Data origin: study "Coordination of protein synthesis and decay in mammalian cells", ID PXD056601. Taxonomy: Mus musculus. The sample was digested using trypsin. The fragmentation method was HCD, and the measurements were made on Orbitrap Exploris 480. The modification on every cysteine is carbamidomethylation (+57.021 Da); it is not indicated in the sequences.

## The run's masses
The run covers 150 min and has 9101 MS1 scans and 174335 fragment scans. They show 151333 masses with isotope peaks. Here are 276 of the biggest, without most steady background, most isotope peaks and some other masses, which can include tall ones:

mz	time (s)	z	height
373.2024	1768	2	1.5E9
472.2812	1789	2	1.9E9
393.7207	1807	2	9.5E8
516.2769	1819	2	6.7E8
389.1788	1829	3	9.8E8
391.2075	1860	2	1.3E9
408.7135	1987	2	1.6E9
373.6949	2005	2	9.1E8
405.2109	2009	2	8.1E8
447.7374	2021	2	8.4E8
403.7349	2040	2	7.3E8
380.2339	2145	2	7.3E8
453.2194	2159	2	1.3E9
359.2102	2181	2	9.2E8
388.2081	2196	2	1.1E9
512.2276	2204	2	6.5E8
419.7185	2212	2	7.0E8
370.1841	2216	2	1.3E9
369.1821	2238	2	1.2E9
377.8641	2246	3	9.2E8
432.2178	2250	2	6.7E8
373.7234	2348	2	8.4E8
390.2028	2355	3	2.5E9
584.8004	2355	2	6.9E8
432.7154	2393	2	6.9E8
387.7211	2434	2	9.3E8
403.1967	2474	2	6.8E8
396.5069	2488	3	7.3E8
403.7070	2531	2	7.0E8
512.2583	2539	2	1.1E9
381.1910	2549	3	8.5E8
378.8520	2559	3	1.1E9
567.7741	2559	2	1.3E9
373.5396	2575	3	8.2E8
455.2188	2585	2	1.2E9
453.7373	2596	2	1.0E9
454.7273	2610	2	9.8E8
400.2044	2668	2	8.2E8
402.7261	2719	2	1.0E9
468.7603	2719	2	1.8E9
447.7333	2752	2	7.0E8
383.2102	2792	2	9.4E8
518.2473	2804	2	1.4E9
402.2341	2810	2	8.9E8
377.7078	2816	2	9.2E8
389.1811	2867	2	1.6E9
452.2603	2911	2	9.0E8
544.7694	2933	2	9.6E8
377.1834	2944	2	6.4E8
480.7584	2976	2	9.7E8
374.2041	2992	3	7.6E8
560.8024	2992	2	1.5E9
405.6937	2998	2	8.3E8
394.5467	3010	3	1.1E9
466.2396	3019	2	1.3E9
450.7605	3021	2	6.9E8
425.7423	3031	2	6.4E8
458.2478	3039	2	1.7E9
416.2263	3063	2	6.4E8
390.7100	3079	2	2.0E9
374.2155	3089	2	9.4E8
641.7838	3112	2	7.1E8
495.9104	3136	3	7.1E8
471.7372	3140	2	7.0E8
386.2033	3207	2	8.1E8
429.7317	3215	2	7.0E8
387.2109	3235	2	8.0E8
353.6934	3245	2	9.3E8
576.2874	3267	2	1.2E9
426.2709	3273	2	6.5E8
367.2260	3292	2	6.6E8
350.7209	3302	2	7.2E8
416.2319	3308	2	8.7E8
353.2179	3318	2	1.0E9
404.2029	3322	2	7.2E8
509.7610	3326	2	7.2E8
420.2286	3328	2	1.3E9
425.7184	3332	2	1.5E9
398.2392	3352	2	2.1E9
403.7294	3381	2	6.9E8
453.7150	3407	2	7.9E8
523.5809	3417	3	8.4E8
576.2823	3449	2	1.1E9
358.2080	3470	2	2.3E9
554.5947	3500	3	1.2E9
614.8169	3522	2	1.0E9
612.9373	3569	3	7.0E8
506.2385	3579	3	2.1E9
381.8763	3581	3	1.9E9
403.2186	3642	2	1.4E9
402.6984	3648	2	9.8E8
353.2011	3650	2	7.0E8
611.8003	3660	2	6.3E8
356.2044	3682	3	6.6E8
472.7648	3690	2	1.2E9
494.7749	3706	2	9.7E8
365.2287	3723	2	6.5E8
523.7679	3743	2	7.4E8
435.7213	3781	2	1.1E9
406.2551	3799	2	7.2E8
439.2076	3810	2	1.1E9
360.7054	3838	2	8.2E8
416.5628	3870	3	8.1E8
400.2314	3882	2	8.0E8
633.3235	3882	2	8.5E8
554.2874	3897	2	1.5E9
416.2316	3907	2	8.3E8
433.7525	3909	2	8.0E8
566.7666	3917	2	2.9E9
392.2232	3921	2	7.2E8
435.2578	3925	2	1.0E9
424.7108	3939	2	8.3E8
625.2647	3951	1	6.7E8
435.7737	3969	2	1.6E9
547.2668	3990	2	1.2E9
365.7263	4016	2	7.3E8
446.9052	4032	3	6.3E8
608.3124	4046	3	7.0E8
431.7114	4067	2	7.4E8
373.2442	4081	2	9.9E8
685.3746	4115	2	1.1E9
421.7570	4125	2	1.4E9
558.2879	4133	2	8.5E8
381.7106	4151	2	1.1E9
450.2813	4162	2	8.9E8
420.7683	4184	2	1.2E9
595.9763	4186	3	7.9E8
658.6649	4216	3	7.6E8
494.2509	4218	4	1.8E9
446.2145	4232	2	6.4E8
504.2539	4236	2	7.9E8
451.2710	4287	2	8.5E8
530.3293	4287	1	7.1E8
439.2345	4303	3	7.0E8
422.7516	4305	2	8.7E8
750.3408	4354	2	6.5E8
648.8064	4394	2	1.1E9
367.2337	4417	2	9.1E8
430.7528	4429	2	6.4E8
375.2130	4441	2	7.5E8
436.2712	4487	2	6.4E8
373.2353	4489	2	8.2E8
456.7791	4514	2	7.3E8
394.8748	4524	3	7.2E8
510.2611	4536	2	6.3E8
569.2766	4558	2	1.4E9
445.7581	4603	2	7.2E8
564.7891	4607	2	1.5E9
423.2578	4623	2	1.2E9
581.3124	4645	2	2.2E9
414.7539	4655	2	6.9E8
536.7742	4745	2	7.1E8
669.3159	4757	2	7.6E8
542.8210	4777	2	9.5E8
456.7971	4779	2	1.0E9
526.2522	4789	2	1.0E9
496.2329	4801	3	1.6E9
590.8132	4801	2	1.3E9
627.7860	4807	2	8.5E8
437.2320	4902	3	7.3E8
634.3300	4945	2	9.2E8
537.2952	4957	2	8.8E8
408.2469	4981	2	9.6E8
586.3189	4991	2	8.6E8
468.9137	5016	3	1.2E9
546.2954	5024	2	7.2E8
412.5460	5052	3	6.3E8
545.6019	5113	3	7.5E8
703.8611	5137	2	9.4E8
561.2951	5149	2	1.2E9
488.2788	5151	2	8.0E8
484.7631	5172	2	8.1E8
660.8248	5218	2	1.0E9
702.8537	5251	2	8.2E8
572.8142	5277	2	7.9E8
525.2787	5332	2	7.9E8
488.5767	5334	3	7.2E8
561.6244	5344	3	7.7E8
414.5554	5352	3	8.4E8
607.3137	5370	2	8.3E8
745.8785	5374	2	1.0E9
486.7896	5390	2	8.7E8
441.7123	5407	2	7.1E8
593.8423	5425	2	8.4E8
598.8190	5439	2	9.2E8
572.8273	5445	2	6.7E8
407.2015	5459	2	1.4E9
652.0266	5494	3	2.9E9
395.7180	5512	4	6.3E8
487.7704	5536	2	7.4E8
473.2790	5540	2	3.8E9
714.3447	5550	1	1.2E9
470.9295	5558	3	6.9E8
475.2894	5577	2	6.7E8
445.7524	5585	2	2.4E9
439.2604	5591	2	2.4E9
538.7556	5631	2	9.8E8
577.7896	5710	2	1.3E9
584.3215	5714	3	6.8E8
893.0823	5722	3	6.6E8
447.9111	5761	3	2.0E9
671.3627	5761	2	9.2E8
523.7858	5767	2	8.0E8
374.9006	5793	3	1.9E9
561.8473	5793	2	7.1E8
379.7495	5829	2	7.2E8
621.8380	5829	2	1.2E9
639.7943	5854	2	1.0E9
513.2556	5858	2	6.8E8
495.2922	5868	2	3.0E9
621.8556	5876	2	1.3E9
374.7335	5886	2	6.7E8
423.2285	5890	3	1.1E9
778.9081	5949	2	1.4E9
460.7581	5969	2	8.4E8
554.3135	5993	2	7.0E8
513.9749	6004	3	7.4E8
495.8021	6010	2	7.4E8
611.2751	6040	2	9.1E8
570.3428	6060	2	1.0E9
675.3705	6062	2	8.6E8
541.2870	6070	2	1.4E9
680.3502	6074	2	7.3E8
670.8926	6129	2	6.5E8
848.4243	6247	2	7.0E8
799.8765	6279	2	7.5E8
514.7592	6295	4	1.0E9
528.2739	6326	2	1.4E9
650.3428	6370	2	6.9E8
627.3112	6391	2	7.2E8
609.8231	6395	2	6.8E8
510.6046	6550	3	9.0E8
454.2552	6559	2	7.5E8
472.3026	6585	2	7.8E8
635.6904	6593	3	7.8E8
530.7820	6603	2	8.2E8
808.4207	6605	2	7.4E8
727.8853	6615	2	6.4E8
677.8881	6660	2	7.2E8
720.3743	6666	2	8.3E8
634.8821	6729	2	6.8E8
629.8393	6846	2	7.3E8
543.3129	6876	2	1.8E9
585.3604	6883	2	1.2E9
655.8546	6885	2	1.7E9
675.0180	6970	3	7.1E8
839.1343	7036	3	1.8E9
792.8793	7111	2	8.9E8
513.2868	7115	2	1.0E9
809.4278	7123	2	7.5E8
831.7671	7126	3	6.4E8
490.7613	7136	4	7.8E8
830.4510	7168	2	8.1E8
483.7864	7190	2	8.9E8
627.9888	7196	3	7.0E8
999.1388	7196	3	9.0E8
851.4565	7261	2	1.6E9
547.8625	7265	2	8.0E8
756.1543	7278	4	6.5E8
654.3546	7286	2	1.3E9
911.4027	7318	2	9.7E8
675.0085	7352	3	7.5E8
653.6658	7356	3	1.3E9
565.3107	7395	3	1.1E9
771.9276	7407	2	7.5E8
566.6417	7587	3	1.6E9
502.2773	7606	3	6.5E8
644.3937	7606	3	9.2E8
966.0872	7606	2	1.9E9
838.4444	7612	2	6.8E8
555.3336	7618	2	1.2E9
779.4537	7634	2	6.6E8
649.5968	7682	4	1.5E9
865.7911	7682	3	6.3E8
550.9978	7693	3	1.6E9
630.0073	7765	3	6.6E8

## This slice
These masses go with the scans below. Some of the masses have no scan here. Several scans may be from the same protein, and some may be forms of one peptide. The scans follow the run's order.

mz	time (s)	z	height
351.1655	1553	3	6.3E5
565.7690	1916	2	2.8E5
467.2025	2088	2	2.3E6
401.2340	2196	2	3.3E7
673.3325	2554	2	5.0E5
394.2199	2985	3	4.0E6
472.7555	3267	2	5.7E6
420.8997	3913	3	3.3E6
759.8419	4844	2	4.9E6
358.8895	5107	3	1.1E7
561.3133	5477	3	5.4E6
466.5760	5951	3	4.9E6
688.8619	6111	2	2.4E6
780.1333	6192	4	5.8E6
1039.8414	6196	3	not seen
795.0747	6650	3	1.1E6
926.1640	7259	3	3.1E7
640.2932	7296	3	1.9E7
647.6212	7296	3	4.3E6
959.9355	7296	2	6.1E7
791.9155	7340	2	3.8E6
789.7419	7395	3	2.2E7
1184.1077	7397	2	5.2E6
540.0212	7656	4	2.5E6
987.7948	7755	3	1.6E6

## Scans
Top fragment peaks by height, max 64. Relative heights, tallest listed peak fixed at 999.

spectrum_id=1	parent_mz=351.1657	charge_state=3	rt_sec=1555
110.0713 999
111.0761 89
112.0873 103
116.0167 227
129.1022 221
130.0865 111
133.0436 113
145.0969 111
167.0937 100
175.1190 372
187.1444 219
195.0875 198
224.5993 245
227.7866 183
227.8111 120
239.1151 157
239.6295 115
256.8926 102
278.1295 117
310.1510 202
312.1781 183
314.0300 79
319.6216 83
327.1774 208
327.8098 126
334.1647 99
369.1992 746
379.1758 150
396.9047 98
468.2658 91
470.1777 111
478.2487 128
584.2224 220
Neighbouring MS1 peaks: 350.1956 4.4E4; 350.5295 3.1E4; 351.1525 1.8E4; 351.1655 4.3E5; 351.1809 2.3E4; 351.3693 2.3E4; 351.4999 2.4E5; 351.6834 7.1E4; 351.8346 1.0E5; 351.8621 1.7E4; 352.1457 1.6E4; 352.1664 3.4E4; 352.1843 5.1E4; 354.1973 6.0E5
Candidate peptides:
#1 HTACNVGHR - 0.99
Peaks accounted for:
110.0713: imm H
369.1992: y3
175.1190: y1
584.2224: b5
310.1510: b3
195.0875: internal-GH
312.1781: y2
239.1151: b2
133.0436: imm C(cam)
470.1777: b4
112.0873: imm R-17
167.0937: internal-GH-28
468.2658: y4
111.0761: imm H isotope

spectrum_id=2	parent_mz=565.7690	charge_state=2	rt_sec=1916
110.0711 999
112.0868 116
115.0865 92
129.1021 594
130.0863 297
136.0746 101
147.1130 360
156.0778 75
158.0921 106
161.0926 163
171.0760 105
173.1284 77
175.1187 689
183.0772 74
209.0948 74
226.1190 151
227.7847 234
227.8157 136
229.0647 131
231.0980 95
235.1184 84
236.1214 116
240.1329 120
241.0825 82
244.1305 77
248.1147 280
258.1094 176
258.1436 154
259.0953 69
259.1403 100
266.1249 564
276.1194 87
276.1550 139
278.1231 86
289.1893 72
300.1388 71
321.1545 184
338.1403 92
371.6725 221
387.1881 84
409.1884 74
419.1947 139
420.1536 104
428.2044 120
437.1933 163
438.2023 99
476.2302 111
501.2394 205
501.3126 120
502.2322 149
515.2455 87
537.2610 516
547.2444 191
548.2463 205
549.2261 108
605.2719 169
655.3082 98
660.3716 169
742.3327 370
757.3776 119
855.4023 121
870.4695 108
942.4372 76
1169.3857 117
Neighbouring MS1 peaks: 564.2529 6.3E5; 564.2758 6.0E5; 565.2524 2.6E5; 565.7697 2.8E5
Candidate peptides:
#1 TSSIHEAEEK - 0.99
Peaks accounted for:
110.0711: imm H
129.1021: y1-18
742.3327: y6
147.1130: y1
130.0863: y1-17
371.6725: y6^2+
258.1094: b3-18
605.2719: y5
161.0926: a2
258.1436: y2-18
419.1947: b8-18^2+
276.1550: y2
476.2302: y4
171.0760: b2-18
655.3082: b6
515.2455: y9^2+
276.1194: b3
387.1881: y3-18
942.4372: y8

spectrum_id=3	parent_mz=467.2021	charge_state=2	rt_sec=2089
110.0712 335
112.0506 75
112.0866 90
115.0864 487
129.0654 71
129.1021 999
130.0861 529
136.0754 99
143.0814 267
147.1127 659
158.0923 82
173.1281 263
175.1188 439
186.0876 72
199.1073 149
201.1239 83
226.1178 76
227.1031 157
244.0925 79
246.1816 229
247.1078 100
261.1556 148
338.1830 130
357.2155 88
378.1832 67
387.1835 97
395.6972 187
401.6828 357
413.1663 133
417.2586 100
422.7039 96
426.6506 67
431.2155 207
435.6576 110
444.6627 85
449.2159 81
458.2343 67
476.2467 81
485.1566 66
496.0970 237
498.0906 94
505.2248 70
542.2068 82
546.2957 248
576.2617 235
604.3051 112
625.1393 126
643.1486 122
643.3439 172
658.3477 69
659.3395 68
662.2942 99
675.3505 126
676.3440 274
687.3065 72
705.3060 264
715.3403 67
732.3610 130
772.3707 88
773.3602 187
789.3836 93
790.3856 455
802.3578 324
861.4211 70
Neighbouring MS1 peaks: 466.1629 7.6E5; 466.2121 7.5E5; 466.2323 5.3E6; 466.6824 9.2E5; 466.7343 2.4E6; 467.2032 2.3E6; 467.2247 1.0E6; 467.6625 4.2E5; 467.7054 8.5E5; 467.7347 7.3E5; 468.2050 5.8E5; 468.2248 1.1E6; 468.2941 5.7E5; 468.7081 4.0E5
Candidate peptides:
#1 MPEADENK - 0.99
Peaks accounted for:
129.1021: y1-18
147.1127: y1
130.0861: y1-17
401.6828: y7^2+
802.3578: y7
705.3060: y6
576.2617: y5
261.1556: y2
413.1663: internal-PEAD
542.2068: internal-PEADE
505.2248: y4

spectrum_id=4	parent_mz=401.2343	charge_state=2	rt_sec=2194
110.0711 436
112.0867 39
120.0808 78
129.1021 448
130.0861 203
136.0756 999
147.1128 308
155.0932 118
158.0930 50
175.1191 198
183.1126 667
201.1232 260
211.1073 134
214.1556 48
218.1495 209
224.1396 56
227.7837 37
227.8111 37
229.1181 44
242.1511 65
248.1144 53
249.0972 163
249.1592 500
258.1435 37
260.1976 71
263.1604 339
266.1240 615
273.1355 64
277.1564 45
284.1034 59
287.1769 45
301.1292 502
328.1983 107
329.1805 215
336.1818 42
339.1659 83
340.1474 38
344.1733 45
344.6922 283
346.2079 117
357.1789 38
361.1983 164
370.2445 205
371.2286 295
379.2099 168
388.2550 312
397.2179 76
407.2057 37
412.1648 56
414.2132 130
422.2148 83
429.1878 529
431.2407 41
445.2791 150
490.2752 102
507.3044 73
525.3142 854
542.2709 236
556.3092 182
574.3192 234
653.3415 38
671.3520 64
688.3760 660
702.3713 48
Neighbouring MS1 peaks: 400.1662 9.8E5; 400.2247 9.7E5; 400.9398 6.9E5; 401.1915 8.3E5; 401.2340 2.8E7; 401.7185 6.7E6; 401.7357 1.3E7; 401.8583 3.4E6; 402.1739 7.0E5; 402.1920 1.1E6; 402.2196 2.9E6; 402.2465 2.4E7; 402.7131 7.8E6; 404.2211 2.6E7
Candidate peptides:
#1 HYLGALK - 0.35
Peaks accounted for:
136.0756: imm Y
301.1292: b2
129.1021: y1-18
110.0711: imm H
388.2550: y4
147.1128: y1
371.2286: y4-17
542.2709: b5
370.2445: y4-18
130.0861: y1-17
414.2132: b3
260.1976: y2
242.1511: internal-LGA
273.1355: a2

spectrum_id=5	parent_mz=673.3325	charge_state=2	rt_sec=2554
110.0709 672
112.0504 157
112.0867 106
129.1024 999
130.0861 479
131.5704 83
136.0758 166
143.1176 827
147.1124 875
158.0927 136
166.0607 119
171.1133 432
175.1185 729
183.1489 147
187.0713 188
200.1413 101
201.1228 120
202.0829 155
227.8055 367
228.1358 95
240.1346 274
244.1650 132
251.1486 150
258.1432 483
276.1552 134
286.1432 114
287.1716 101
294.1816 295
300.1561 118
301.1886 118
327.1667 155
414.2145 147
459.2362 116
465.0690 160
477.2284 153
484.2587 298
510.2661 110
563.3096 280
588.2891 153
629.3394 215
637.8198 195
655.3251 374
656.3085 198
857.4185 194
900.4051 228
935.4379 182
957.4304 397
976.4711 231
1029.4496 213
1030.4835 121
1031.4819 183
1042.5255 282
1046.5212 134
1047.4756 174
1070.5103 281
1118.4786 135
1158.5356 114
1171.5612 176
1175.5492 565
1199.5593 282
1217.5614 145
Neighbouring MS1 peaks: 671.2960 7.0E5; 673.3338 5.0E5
Candidate peptides:
#1 AVEEERENLEK - 0.99
Peaks accounted for:
129.1024: y1-18
147.1124: y1
143.1176: a2
1175.5492: y9
258.1432: y2-18
130.0861: y1-17
171.1133: b2
957.4304: b8
1199.5593: b10
1042.5255: a9
1070.5103: b9
637.8198: y10^2+
1171.5612: a10
588.2891: y9^2+
1046.5212: y8
276.1552: y2
300.1561: b3
459.2362: y7^2+
1158.5356: y9-17
112.0867: imm R-17

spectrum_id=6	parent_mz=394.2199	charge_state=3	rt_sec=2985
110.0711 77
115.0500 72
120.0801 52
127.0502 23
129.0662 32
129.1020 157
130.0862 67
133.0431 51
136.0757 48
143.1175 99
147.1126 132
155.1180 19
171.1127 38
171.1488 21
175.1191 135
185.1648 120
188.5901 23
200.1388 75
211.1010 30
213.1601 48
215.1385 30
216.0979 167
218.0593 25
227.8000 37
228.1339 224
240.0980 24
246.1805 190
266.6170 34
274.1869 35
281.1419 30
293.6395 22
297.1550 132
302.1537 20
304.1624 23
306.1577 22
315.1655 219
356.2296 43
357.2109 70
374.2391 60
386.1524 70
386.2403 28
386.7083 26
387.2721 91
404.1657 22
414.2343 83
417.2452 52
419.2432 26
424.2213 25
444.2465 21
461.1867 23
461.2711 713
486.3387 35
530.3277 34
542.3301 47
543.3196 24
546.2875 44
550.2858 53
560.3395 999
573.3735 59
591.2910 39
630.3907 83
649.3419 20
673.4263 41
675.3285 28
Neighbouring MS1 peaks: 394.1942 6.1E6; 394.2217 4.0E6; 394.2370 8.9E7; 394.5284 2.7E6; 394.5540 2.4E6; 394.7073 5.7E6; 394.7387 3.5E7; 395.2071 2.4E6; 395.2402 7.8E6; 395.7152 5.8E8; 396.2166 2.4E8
Candidate peptides: unidentified

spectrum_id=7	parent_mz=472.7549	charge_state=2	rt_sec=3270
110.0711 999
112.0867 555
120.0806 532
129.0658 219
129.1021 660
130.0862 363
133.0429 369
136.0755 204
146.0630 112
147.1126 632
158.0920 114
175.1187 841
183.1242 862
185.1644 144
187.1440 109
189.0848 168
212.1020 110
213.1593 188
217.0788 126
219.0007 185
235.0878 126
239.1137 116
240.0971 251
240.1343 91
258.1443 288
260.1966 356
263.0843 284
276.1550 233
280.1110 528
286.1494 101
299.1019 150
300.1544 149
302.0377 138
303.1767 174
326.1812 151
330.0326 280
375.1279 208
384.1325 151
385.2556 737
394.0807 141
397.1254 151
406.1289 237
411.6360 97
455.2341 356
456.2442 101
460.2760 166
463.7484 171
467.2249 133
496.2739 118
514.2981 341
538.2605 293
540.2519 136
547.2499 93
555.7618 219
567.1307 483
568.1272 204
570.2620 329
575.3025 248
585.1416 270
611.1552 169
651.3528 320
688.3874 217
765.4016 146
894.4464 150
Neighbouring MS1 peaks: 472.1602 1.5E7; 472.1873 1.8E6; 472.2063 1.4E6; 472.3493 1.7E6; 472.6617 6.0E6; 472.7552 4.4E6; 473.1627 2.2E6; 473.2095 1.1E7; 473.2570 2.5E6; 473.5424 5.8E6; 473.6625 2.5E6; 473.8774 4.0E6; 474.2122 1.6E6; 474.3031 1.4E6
Candidate peptides:
#1 QQLDAIEK - 0.99
Peaks accounted for:
129.1021: y1-18
147.1126: y1
130.0862: y1-17
538.2605: b5-18
258.1443: y2-18
240.0971: b2-17
575.3025: y5
276.1550: y2
688.3874: y6
463.7484: parent-18^2+
460.2760: y4
467.2249: b4-18
239.1137: b2-18

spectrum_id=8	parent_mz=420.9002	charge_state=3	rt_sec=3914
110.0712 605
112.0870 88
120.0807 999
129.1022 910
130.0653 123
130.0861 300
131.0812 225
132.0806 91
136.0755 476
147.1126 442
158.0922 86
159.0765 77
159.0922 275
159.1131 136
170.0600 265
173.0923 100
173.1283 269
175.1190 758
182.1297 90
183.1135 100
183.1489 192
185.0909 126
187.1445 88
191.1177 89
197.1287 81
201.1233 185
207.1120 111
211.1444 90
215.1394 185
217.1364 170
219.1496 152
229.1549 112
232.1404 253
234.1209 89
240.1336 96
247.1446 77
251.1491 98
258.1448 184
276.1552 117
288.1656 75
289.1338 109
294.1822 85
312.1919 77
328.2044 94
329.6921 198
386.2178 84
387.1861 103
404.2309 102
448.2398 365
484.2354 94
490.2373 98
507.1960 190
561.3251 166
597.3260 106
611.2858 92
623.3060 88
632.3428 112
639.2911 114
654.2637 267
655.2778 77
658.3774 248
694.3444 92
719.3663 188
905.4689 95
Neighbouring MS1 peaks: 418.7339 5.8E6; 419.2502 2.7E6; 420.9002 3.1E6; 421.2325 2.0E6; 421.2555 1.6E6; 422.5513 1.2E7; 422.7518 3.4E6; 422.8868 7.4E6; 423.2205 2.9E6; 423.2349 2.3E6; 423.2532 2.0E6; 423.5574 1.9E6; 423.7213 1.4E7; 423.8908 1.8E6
Candidate peptides:
#1 MKETIPLTAEK - 0.99
Peaks accounted for:
129.1022: y1-18
147.1126: y1
448.2398: y4
130.0861: y1-17
658.3774: y6
329.6921: y6^2+
258.1448: y2-18
561.3251: y5
276.1552: y2
490.2373: b4

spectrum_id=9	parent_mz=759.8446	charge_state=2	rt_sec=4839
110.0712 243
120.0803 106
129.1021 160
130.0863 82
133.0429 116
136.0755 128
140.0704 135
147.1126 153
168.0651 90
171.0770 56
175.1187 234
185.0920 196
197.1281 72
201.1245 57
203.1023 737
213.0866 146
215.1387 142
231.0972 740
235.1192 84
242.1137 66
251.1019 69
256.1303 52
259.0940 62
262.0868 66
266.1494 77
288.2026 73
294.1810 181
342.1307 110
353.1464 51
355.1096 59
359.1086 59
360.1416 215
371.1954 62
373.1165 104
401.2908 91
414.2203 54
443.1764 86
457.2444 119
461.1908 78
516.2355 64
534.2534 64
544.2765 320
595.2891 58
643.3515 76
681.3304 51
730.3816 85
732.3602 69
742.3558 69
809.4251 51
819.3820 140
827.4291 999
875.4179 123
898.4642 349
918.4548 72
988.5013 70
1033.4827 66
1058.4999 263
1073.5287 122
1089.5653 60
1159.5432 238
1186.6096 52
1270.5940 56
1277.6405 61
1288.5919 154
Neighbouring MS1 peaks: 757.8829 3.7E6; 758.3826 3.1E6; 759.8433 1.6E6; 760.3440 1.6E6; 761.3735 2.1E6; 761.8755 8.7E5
Candidate peptides:
#1 TEETCAPSVSYFK - 0.99
Peaks accounted for:
827.4291: y7
231.0972: b2
203.1023: a2
898.4642: y8
544.2765: y4
1058.4999: y9
1159.5432: y10
360.1416: b3
185.0920: internal-PS
294.1810: y2
129.1021: y1-18
1288.5919: y11
147.1126: y1
213.0866: b2-18
136.0755: imm Y
457.2444: y3
133.0429: imm C(cam)
342.1307: b3-18
120.0803: imm F
443.1764: b4-18
730.3816: y6
130.0863: y1-17
461.1908: b4
643.3515: y5
251.1019: internal-SY
262.0868: internal-TC
534.2534: internal-PSVSY
259.0940: internal-EE
371.1954: internal-PSVS
1270.5940: y11-18
414.2203: y7^2+
256.1303: internal-APS
809.4251: y7-18

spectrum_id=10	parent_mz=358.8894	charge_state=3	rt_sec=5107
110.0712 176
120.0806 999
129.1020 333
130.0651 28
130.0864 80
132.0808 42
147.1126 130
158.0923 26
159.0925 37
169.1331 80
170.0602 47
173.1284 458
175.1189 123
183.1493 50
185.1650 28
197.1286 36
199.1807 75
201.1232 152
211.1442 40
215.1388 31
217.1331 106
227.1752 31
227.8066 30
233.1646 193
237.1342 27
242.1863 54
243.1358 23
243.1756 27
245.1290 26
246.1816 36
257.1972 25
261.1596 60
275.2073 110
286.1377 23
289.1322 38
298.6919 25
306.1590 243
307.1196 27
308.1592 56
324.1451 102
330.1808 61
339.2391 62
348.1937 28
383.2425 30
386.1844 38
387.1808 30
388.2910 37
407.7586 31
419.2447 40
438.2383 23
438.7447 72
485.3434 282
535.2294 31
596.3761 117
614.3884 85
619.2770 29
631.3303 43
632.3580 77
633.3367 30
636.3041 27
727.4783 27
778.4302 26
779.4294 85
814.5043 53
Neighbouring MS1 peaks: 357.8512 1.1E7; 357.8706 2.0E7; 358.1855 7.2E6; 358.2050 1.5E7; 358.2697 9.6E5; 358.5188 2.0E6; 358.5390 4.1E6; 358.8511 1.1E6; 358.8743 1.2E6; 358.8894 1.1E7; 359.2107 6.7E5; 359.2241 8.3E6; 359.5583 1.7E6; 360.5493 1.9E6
Candidate peptides:
#1 FLSLEPLKK - 0.99
Peaks accounted for:
120.0806: imm F
173.1284: internal-LS-28
129.1020: y1-18
485.3434: y4
233.1646: a2
201.1232: internal-LS
147.1126: y1
596.3761: y5-18
275.2073: y2
614.3884: y5
130.0864: y1-17
339.2391: internal-PLK
330.1808: b3-18
261.1596: b2
242.1863: internal-LK
814.5043: y7
183.1493: internal-PL-28
211.1442: internal-PL
388.2910: y3
215.1388: internal-LE-28
407.7586: y7^2+
348.1937: b3
727.4783: y6
243.1756: y4^2+
257.1972: y2-18
298.6919: y5-18^2+
243.1358: internal-LE

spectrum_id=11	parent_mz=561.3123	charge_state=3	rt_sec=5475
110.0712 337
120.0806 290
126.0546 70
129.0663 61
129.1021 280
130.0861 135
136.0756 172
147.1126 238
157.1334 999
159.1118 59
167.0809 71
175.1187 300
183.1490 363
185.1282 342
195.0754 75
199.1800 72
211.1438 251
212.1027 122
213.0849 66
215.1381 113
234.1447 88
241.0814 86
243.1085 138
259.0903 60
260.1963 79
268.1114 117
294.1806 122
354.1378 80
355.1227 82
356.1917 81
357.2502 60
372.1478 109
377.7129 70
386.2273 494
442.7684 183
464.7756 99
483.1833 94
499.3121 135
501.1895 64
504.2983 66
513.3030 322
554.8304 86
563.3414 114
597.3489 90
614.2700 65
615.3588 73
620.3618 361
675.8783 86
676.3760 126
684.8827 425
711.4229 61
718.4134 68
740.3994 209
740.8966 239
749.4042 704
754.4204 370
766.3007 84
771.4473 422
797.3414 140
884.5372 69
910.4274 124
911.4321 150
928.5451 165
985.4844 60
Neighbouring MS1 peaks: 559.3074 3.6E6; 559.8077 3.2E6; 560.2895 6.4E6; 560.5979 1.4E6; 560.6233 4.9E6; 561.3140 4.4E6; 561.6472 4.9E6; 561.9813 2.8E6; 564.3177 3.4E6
Candidate peptides:
#1 ALEENQLIPTELRR - 0.99
Peaks accounted for:
157.1334: a2
749.4042: y12^2+
386.2273: y6^2+
684.8827: y11^2+
771.4473: y6
183.1490: internal-IP-28
620.3618: y10^2+
185.1282: b2
175.1187: y1
211.1438: internal-IP
740.8966: y12-17^2+
740.3994: y12-18^2+
442.7684: y7^2+
243.1085: internal-NQ
499.3121: y8^2+
676.3760: y11-17^2+
563.3414: y9^2+
241.0814: internal-EE-18
675.8783: y11-18^2+
554.8304: y9-17^2+
356.1917: internal-NQL
377.7129: y6-17^2+
884.5372: y7
259.0903: internal-EE

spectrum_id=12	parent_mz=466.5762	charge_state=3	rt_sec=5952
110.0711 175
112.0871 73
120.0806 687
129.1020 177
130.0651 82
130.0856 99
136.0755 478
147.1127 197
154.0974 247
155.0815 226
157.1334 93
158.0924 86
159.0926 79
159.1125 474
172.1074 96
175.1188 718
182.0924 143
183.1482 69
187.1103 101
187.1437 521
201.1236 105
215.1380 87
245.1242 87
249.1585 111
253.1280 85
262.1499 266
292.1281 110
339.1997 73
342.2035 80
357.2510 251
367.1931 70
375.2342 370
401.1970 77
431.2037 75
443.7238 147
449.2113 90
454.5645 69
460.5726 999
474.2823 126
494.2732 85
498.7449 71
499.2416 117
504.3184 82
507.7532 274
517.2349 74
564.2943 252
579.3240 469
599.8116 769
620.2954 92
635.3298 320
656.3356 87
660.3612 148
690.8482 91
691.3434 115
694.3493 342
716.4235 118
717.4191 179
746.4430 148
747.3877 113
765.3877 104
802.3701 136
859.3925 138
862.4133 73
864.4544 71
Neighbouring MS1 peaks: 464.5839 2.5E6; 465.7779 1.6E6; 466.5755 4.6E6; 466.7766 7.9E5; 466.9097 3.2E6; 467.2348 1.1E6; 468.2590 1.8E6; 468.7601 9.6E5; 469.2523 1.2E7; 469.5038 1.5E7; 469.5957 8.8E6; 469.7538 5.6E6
Candidate peptides: unidentified

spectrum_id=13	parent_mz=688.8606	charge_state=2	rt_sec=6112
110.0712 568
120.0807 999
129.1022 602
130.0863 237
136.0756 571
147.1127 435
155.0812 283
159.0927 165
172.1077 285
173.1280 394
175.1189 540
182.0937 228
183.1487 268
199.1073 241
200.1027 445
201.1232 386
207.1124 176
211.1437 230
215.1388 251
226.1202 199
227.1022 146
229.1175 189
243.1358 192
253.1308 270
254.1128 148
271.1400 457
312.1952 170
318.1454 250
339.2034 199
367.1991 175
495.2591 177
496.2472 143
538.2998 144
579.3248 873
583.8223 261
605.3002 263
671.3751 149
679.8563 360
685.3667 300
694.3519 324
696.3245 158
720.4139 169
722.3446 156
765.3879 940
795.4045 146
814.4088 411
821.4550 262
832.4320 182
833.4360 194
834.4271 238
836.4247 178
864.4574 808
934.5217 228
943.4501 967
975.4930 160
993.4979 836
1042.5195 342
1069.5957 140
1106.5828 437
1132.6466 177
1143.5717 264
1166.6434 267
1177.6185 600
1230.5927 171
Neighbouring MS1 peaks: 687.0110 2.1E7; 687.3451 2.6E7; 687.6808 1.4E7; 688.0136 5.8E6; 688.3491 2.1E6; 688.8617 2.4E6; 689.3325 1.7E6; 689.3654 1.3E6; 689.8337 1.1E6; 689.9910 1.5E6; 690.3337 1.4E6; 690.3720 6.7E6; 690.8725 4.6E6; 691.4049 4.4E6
Candidate peptides:
#1 QAALQ[+0.9840]VADGFISR - 0.99
Peaks accounted for:
120.0807: imm F
765.3879: y7
579.3248: y5
993.4979: y9
864.4574: y8
1177.6185: y11
175.1189: y1
271.1400: b3
200.1027: b2
1106.5828: y10
173.1280: internal-IS-28
201.1232: internal-IS
679.8563: parent-18^2+
694.3519: y6
172.1077: a2
253.1308: b3-18
215.1388: internal-LQ[+0.9840]-28
182.0937: b2-18
243.1358: internal-LQ[+0.9840]
229.1175: internal-Q[+0.9840]V
495.2591: b5-18
367.1991: b4-17
975.4930: y9-18
254.1128: b3-17

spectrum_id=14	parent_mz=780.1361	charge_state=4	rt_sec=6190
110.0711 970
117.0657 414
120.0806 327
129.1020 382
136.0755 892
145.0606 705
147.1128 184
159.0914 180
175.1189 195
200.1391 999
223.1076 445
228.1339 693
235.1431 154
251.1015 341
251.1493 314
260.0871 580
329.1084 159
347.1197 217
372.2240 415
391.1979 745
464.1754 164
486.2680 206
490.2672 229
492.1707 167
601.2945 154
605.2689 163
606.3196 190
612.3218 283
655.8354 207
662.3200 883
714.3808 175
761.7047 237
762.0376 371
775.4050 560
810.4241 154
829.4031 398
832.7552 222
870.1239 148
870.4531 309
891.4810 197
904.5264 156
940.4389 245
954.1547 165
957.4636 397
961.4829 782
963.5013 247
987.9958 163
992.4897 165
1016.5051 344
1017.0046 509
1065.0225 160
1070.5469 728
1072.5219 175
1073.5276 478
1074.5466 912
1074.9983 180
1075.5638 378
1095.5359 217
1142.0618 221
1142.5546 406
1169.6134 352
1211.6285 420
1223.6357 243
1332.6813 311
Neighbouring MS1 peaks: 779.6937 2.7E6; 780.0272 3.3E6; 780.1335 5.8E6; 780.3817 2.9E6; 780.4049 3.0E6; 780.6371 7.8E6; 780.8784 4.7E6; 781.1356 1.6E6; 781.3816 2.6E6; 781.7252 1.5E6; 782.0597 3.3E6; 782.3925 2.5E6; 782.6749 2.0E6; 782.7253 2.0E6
Candidate peptides:
#1 SGDSYLVLHNGPEEASHLHLWIGQQSSR - 0.99
Peaks accounted for:
110.0711: imm H
136.0755: imm Y
662.3200: y6
961.4829: y8
145.0606: b2
260.0871: b3
775.4050: y7
1017.0046: y18^2+ isotope
1073.5276: y19^2+
1211.6285: y10
117.0657: a2
1142.5546: y20^2+ isotope
762.0376: y20^3+ isotope
1016.5051: y18^2+
870.4531: y23^3+ isotope
761.7047: y20^3+
1142.0618: y20^2+
347.1197: b4
175.1189: y1
606.3196: y10^2+
159.0914: imm W
492.1707: b5-18
987.9958: y17^2+
1065.0225: y19-17^2+
329.1084: b4-18
810.4241: y14^2+
870.1239: y23^3+

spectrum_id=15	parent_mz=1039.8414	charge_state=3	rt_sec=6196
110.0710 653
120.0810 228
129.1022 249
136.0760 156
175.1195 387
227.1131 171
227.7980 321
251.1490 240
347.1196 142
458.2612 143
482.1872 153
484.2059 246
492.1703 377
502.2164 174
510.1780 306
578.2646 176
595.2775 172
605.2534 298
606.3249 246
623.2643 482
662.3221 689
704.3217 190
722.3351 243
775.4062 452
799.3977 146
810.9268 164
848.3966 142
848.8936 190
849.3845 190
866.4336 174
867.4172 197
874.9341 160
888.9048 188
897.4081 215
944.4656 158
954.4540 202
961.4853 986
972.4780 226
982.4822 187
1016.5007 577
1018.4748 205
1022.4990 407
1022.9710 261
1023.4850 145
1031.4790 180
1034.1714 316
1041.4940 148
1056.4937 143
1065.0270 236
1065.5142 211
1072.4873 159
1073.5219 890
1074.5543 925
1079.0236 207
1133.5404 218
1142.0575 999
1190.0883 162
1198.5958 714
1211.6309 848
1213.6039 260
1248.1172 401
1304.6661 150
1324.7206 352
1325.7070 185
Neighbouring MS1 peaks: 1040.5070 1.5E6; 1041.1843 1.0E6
The same neutral mass as scan 14, at another charge and at about the same time. Recurring here: scan 14's y6, y7, y8, y10, y10^2+, y18^2+, y19^2+ and y20^2+.
Candidate peptides:
#1 SGDSYLVLHNGPEEASHLHLWIGQQSSR - 0.99
Peaks accounted for:
1142.0575: y20^2+
961.4853: y8
1074.5543: y9
1073.5219: y19^2+
1211.6309: y10
1198.5958: y21^2+
662.3221: y6
110.0710: imm H
1016.5007: y18^2+
623.2643: b6
775.4062: y7
1248.1172: y22^2+
175.1195: y1
492.1703: b5-18
1324.7206: y11
1034.1714: parent-17^3+
510.1780: b5
605.2534: b6-18
606.3249: y10^2+
722.3351: b7
251.1490: internal-LH
1065.0270: y19-17^2+
972.4780: b9
1133.5404: y20-17^2+
897.4081: b17^2+
1079.0236: b20^2+
954.4540: b9-18
704.3217: b7-18
888.9048: b17-17^2+
866.4336: y15-17^2+
1190.0883: y21-17^2+
874.9341: y15^2+
944.4656: y8-17
136.0760: imm Y
482.1872: a5
1304.6661: y23^2+
347.1196: b4

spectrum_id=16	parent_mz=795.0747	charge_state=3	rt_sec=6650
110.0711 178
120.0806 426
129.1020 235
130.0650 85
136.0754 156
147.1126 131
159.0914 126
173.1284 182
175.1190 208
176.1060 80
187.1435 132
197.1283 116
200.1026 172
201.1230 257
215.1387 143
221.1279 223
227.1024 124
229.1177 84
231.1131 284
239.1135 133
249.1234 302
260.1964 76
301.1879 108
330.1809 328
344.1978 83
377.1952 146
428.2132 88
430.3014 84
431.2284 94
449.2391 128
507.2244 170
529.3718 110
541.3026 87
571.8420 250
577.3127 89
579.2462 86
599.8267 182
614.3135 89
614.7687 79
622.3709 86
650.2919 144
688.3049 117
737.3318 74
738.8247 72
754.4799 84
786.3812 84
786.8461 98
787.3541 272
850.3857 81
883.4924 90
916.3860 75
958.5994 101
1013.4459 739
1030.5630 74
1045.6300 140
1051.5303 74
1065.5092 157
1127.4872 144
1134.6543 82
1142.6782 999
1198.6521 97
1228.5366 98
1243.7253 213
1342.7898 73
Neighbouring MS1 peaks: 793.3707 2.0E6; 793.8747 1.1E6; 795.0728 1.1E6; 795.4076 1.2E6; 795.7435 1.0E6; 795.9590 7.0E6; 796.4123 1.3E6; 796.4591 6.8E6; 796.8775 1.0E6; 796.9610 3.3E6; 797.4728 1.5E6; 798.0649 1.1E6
Candidate peptides:
#1 AQVEIITDGEEPAEM[+15.9949]IQVLGPK - 0.85
Peaks accounted for:
129.1020: y1-18
599.8267: y11^2+
200.1026: b2
147.1126: y1
301.1879: y3
1198.6521: y11
428.2132: b4
541.3026: b5
754.4799: y7
1134.6543: y11-64
1030.5630: y9

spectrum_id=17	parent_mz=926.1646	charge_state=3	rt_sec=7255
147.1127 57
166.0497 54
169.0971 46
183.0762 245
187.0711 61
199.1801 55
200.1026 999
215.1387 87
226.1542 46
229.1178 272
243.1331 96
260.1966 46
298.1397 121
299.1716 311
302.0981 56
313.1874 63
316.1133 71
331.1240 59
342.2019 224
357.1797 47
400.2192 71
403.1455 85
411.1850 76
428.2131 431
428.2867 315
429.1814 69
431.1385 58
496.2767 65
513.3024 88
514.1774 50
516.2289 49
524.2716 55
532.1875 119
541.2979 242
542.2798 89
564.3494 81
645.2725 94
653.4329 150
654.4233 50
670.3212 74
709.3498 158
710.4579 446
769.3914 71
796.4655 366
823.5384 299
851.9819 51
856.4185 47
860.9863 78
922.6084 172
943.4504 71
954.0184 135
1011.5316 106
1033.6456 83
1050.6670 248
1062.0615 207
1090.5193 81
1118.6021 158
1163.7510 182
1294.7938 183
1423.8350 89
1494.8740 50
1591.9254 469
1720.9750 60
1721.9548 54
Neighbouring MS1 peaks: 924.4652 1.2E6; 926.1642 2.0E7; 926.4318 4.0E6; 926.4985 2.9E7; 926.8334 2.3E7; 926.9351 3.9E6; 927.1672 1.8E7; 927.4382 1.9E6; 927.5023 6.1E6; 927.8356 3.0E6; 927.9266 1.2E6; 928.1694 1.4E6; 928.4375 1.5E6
Against scan 16, this peptide measures about 393.27 Da heavier. Recurring here: that scan's b2, b4, b5 and y1. Moved by the same mass, divided by the ion's charge: that scan's y9 to 1423.8350 (y13 here), y11 to 1591.9254 (y15 here), y11^2+ to 796.4655 (y15^2+ here).
Candidate peptides:
#1 AQVEIITDGEEPAEMIQVLGPKPALK - 0.99
Peaks accounted for:
200.1026: b2
1591.9254: y15
710.4579: y7
428.2131: b4
796.4655: y15^2+
428.2867: y4
299.1716: b3
823.5384: y8
229.1178: internal-VE
1050.6670: y10
183.0762: b2-17
541.2979: b5
342.2019: internal-VEI
1062.0615: y20^2+
1294.7938: y12
1163.7510: y11
922.6084: y9
1118.6021: y21^2+
653.4329: y6
954.0184: y18^2+
298.1397: internal-EPA
1011.5316: y19^2+
243.1331: internal-EI
1423.8350: y13
513.3024: a5
215.1387: internal-IT
403.1455: internal-TDGE
1033.6456: y10-17
860.9863: y16^2+
411.1850: b4-17
670.3212: internal-PAEMIQ
316.1133: internal-GEE
400.2192: a4
429.1814: internal-PAEM
187.0711: internal-GE
1720.9750: y16
431.1385: internal-DGEE
147.1127: y1
302.0981: internal-DGE
524.2716: b5-17
851.9819: y16-18^2+
1494.8740: y14
357.1797: internal-QVE
226.1542: internal-PK
260.1966: y2
169.0971: internal-PA

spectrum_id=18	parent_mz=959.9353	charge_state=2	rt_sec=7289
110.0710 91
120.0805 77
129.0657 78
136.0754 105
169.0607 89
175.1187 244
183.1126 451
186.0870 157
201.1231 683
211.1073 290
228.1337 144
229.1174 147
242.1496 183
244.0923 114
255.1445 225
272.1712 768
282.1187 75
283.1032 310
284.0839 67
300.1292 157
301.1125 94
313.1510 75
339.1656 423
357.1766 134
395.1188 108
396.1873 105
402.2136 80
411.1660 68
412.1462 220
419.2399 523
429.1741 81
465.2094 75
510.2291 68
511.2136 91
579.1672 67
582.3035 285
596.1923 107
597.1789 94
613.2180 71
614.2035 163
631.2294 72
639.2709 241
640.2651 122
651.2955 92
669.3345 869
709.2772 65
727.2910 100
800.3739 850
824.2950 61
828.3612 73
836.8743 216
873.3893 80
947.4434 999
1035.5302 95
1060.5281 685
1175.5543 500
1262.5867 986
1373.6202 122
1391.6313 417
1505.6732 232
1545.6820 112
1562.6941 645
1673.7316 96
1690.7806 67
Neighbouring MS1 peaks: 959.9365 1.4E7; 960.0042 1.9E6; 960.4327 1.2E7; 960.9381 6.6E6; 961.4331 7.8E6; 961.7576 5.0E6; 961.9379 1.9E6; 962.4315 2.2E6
Candidate peptides:
#1 EVQGNESDLFMSYFPR - 0.99
Peaks accounted for:
947.4434: y7
1262.5867: y10
669.3345: y5
800.3739: y6
272.1712: y2
1060.5281: y8
201.1231: a2
1562.6941: y13
419.2399: y3
1175.5543: y9
339.1656: b3-18
1391.6313: y11
283.1032: internal-GNE-18
211.1073: b2-18
582.3035: y4
175.1187: y1
639.2709: b6-18
1505.6732: y12
255.1445: y2-17
836.8743: y14-18^2+
186.0870: internal-QG
300.1292: internal-QGN
229.1174: b2
228.1337: internal-VQ
357.1766: b3
1373.6202: y11-18
244.0923: internal-NE
136.0754: imm Y
396.1873: b4-18
727.2910: b7-17
1673.7316: y14-17
301.1125: internal-GNE
511.2136: b5-17
429.1741: internal-QGNE
402.2136: y3-17
120.0805: imm F
510.2291: b5-18

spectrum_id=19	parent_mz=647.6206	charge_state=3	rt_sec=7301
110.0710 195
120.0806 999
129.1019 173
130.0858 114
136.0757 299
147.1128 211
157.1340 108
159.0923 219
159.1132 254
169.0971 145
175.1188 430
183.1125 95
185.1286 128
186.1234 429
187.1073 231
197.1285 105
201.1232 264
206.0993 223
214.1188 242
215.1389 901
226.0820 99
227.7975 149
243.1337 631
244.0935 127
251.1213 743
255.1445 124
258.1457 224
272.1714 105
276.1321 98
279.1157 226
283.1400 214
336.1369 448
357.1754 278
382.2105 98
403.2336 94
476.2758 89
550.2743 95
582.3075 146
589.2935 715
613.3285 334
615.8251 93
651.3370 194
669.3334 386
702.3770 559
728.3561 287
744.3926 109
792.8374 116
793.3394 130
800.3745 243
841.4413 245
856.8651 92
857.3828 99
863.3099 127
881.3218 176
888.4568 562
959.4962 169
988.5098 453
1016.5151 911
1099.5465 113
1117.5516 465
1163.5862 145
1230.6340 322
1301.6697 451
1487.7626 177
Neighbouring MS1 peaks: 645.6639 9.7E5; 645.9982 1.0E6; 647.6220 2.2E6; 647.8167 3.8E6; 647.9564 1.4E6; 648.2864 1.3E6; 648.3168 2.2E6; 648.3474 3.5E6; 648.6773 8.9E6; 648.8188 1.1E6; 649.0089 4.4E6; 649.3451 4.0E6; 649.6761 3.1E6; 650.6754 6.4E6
Relative to scan 18, this peptide measures about 21.98 Da heavier. Recurring here: scan 18's b3, y1, y2, y4, y5 and y6.
Candidate peptides:
#1 EVQGNESDLFMSYFPR, carrying a sodium ion in place of a proton (+21.982 Da) at an undetermined site - 0.90
Peaks accounted for:
120.0806: imm F
175.1188: y1
669.3334: y5
136.0757: imm Y
357.1754: b3
201.1232: a2
800.3745: y6
283.1400: y4-17^2+
881.3218: b8
582.3075: y4
793.3394: y13^2+ isotope
863.3099: b8-18
255.1445: y2-17
792.8374: y13^2+
272.1714: y2
856.8651: y14^2+

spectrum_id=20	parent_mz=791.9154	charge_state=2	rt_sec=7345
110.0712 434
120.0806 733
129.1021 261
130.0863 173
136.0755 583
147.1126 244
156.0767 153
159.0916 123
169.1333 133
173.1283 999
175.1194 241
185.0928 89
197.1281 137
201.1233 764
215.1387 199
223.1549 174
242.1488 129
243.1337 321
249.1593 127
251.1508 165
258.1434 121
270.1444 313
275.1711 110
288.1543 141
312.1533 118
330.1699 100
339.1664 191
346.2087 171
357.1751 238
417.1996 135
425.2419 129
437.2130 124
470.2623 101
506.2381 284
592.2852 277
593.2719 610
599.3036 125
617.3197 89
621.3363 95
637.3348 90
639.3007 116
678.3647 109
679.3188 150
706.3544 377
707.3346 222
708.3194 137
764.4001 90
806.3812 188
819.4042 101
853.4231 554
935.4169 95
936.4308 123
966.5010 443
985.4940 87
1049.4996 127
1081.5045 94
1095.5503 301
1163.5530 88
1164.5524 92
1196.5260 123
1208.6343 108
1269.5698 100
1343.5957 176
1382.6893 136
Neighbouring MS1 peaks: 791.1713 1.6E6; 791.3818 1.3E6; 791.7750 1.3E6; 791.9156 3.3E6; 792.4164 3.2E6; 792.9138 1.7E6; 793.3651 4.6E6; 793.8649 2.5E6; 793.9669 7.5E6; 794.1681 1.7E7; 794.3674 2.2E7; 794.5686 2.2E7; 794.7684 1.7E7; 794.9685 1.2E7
Candidate peptides:
#1 SLSSLELFLSCAQK - 0.90
Peaks accounted for:
173.1283: a2
201.1233: b2
120.0806: imm F
593.2719: y5
853.4231: y7
966.5010: y8
706.3544: y6
243.1337: internal-LE
270.1444: b3-18
1095.5503: y9
506.2381: y4
129.1021: y1-18
147.1126: y1
357.1751: b4-18
215.1387: internal-LE-28
130.0863: y1-17
346.2087: y3
288.1543: b3
1382.6893: y12
417.1996: internal-SSLE
599.3036: b6-18
258.1434: y2-17
275.1711: y2
1208.6343: y10
470.2623: b5-18
617.3197: b6

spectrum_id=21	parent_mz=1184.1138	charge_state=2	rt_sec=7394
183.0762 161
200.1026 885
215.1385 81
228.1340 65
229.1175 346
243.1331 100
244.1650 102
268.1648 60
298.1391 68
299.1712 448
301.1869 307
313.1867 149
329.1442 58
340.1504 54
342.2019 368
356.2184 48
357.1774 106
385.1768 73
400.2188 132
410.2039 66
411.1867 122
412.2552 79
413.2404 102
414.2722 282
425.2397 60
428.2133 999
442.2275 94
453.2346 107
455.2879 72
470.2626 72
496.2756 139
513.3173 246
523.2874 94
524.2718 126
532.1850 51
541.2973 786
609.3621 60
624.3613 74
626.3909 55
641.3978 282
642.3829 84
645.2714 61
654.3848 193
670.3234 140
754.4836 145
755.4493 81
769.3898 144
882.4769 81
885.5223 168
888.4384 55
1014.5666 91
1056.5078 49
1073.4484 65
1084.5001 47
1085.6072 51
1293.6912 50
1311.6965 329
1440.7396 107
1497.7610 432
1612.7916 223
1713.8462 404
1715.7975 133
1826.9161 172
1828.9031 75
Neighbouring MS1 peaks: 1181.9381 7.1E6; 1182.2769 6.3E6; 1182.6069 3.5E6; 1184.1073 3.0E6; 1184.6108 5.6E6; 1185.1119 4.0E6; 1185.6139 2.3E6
Compared with scan 16, the neutral mass is about 15.99 Da lighter. The peaks in common include scan 16's b2, b4, b5, y3 and y7. Moved by the same mass: scan 16's y9 to 1014.5666.
Candidate peptides:
#1 AQVEIITDGEEPAEMIQVLGPK - 0.99
Peaks accounted for:
428.2133: b4
200.1026: b2
541.2973: b5
299.1712: b3
1497.7610: y14
1713.8462: y16
342.2019: internal-VEI
229.1175: internal-VE
1311.6965: y12
301.1869: y3
641.3978: y6
414.2722: y4
1612.7916: y15
654.3848: b6
1826.9161: y17
885.5223: y8
183.0762: b2-17
754.4836: y7
670.3234: internal-PAEMIQ
400.2188: a4
524.2718: b5-17
411.1867: b4-17
1440.7396: y13
357.1774: internal-QVE
244.1650: y2
243.1331: internal-EI
523.2874: b5-18
1014.5666: y9
215.1385: internal-IT
455.2879: internal-VEII
470.2626: internal-QVEI
298.1391: internal-EPA
410.2039: b4-18
228.1340: internal-QV
268.1648: internal-LGP
626.3909: a6
1085.6072: y10
1293.6912: y12-18
356.2184: internal-EII

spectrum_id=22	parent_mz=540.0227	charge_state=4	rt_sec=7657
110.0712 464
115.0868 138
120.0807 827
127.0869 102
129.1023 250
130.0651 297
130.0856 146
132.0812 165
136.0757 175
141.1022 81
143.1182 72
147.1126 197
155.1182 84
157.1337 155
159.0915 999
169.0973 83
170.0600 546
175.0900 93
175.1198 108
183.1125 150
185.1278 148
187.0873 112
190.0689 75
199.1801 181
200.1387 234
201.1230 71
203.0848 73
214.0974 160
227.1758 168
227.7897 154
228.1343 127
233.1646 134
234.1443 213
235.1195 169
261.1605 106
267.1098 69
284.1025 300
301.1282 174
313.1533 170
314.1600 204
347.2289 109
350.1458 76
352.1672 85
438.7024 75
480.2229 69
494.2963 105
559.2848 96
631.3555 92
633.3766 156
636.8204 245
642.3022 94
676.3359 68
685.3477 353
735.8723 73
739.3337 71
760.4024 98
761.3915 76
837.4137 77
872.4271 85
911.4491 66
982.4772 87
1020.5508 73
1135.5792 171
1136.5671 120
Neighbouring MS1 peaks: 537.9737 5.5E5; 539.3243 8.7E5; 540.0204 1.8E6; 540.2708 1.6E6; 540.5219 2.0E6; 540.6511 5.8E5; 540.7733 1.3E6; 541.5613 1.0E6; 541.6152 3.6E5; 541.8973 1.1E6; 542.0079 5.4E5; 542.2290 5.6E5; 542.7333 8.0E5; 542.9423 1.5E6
Candidate peptides:
#1 WNLAAMTPHDFIEHFLSK - 0.90
Peaks accounted for:
159.0915: imm W
120.0807: imm F
110.0712: imm H
685.3477: y11^2+
284.1025: b2-17
129.1023: y1-18
636.8204: y10^2+
200.1387: internal-NL-28
234.1443: y2
147.1126: y1
301.1282: b2
1135.5792: y9
235.1195: internal-PH
157.1337: internal-LA-28
183.1125: internal-LS-18
185.1278: internal-LA
130.0856: y1-17
233.1646: internal-FI-28
228.1343: internal-NL
347.2289: y3
261.1605: internal-FI
494.2963: y4
760.4024: y6
559.2848: y9-18^2+
175.0900: internal-AM-28
631.3555: y5
872.4271: y15^2+
350.1458: internal-PHD
1020.5508: y8
735.8723: y12^2+
203.0848: internal-AM
201.1230: internal-LS
267.1098: internal-EH
676.3359: y11-18^2+

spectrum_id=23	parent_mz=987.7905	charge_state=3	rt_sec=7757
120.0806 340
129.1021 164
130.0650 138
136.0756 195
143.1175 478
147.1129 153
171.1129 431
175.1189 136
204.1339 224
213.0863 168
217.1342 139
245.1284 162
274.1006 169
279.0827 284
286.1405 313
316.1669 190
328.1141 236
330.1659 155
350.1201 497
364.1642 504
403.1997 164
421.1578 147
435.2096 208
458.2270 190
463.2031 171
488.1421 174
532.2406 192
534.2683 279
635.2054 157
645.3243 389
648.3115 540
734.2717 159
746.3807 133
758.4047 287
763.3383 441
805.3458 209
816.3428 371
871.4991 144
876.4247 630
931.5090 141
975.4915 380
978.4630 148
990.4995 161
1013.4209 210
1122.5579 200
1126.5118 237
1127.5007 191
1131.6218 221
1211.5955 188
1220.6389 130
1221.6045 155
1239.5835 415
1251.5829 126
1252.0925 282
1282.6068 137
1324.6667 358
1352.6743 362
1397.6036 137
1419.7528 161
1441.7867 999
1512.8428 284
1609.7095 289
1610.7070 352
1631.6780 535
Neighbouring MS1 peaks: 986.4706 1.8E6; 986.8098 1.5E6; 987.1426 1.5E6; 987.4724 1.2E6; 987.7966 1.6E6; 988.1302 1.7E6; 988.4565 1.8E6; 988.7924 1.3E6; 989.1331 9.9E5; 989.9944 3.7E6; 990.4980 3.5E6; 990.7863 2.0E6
Candidate peptides:
#1 VADSSPFASELLIPDDCFVLDNGLCGK plus a sodium ion in place of a proton (+21.982 Da), site not determined - 0.90
Peaks accounted for:
876.4247: y8
648.3115: y6
364.1642: y3
143.1175: a2
763.3383: y7
171.1129: b2
1239.5835: b12
975.4915: y9
1352.6743: b13
1324.6667: a13
1610.7070: y14 isotope
120.0806: imm F
286.1405: b3
1609.7095: y14
1252.0925: y22^2+ isotope
534.2683: y5
1126.5118: b11
328.1141: internal-PDD
204.1339: y2
1013.4209: b10
805.3458: y14^2+
1122.5579: y10
316.1669: internal-PFA
1211.5955: a12
488.1421: internal-PDDC
274.1006: internal-ADS
213.0863: internal-PD
129.1021: y1-18
403.1997: internal-SPFA
245.1284: internal-PF
147.1129: y1
217.1342: internal-PF-28
1397.6036: y12
1282.6068: y11
1251.5829: y22^2+

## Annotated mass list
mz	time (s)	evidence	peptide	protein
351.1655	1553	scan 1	HTACNVGHR	Cdkn2c
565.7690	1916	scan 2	TSSIHEAEEK	Syne1
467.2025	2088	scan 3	MPEADENK	Ccnd1
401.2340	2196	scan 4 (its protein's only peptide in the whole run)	HYLGALK (only a guess)	Pigg, if the peptide is right (rests on one peptide)
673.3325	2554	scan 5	AVEEERENLEK	a variant or close relative of Ccdc91
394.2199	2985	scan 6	unknown	-
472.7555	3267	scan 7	QQLDAIEK	Ccdc91
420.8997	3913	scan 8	MKETIPLTAEK	Ccnd1
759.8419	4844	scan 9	TEETCAPSVSYFK	Ccnd1
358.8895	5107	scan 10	FLSLEPLKK	Ccnd1
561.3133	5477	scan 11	ALEENQLIPTELRR	Imp4
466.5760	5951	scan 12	unknown	-
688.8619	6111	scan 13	QAALQ[+0.9840]VADGFISR	Capg
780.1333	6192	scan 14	SGDSYLVLHNGPEEASHLHLWIGQQSSR	Capg
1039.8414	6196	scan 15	SGDSYLVLHNGPEEASHLHLWIGQQSSR	Capg
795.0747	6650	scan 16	AQVEIITDGEEPAEM[+15.9949]IQVLGPK	Capg
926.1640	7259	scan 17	AQVEIITDGEEPAEMIQVLGPKPALK	Capg
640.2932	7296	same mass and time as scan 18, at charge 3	EVQGNESDLFMSYFPR	Capg
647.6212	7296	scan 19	EVQGNESDLFMSYFPR + a sodium ion in place of a proton (+21.982 Da) (site open)	Capg
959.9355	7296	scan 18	EVQGNESDLFMSYFPR	Capg
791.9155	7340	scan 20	SLSSLELFLSCAQK	Ccdc91
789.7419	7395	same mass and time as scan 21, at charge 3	AQVEIITDGEEPAEMIQVLGPK	Capg
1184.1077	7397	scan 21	AQVEIITDGEEPAEMIQVLGPK	Capg
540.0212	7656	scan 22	WNLAAMTPHDFIEHFLSK	Ccnd1
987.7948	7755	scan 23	VADSSPFASELLIPDDCFVLDNGLCGK, carrying a sodium ion in place of a proton (+21.982 Da) at an undetermined site	a variant or close relative of Capg

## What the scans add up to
- Scans 3, 8, 9, 10 and 22: 5 peptides of G1/S-specific cyclin-D1 (Ccnd1, P25322). These scans cover residues 34-46, 88-96, 113-123 and 150-175 of its 295 residues.
- Scans 5, 7 and 20: 3 peptides of Coiled-coil domain-containing protein 91 (Ccdc91, Q9D8L5) or of its close relatives.
- Scans 13, 14, 15, 16, 17, 18, 19, 21 and 23: 6 peptides of Macrophage-capping protein (Capg, P24452) or of its close relatives.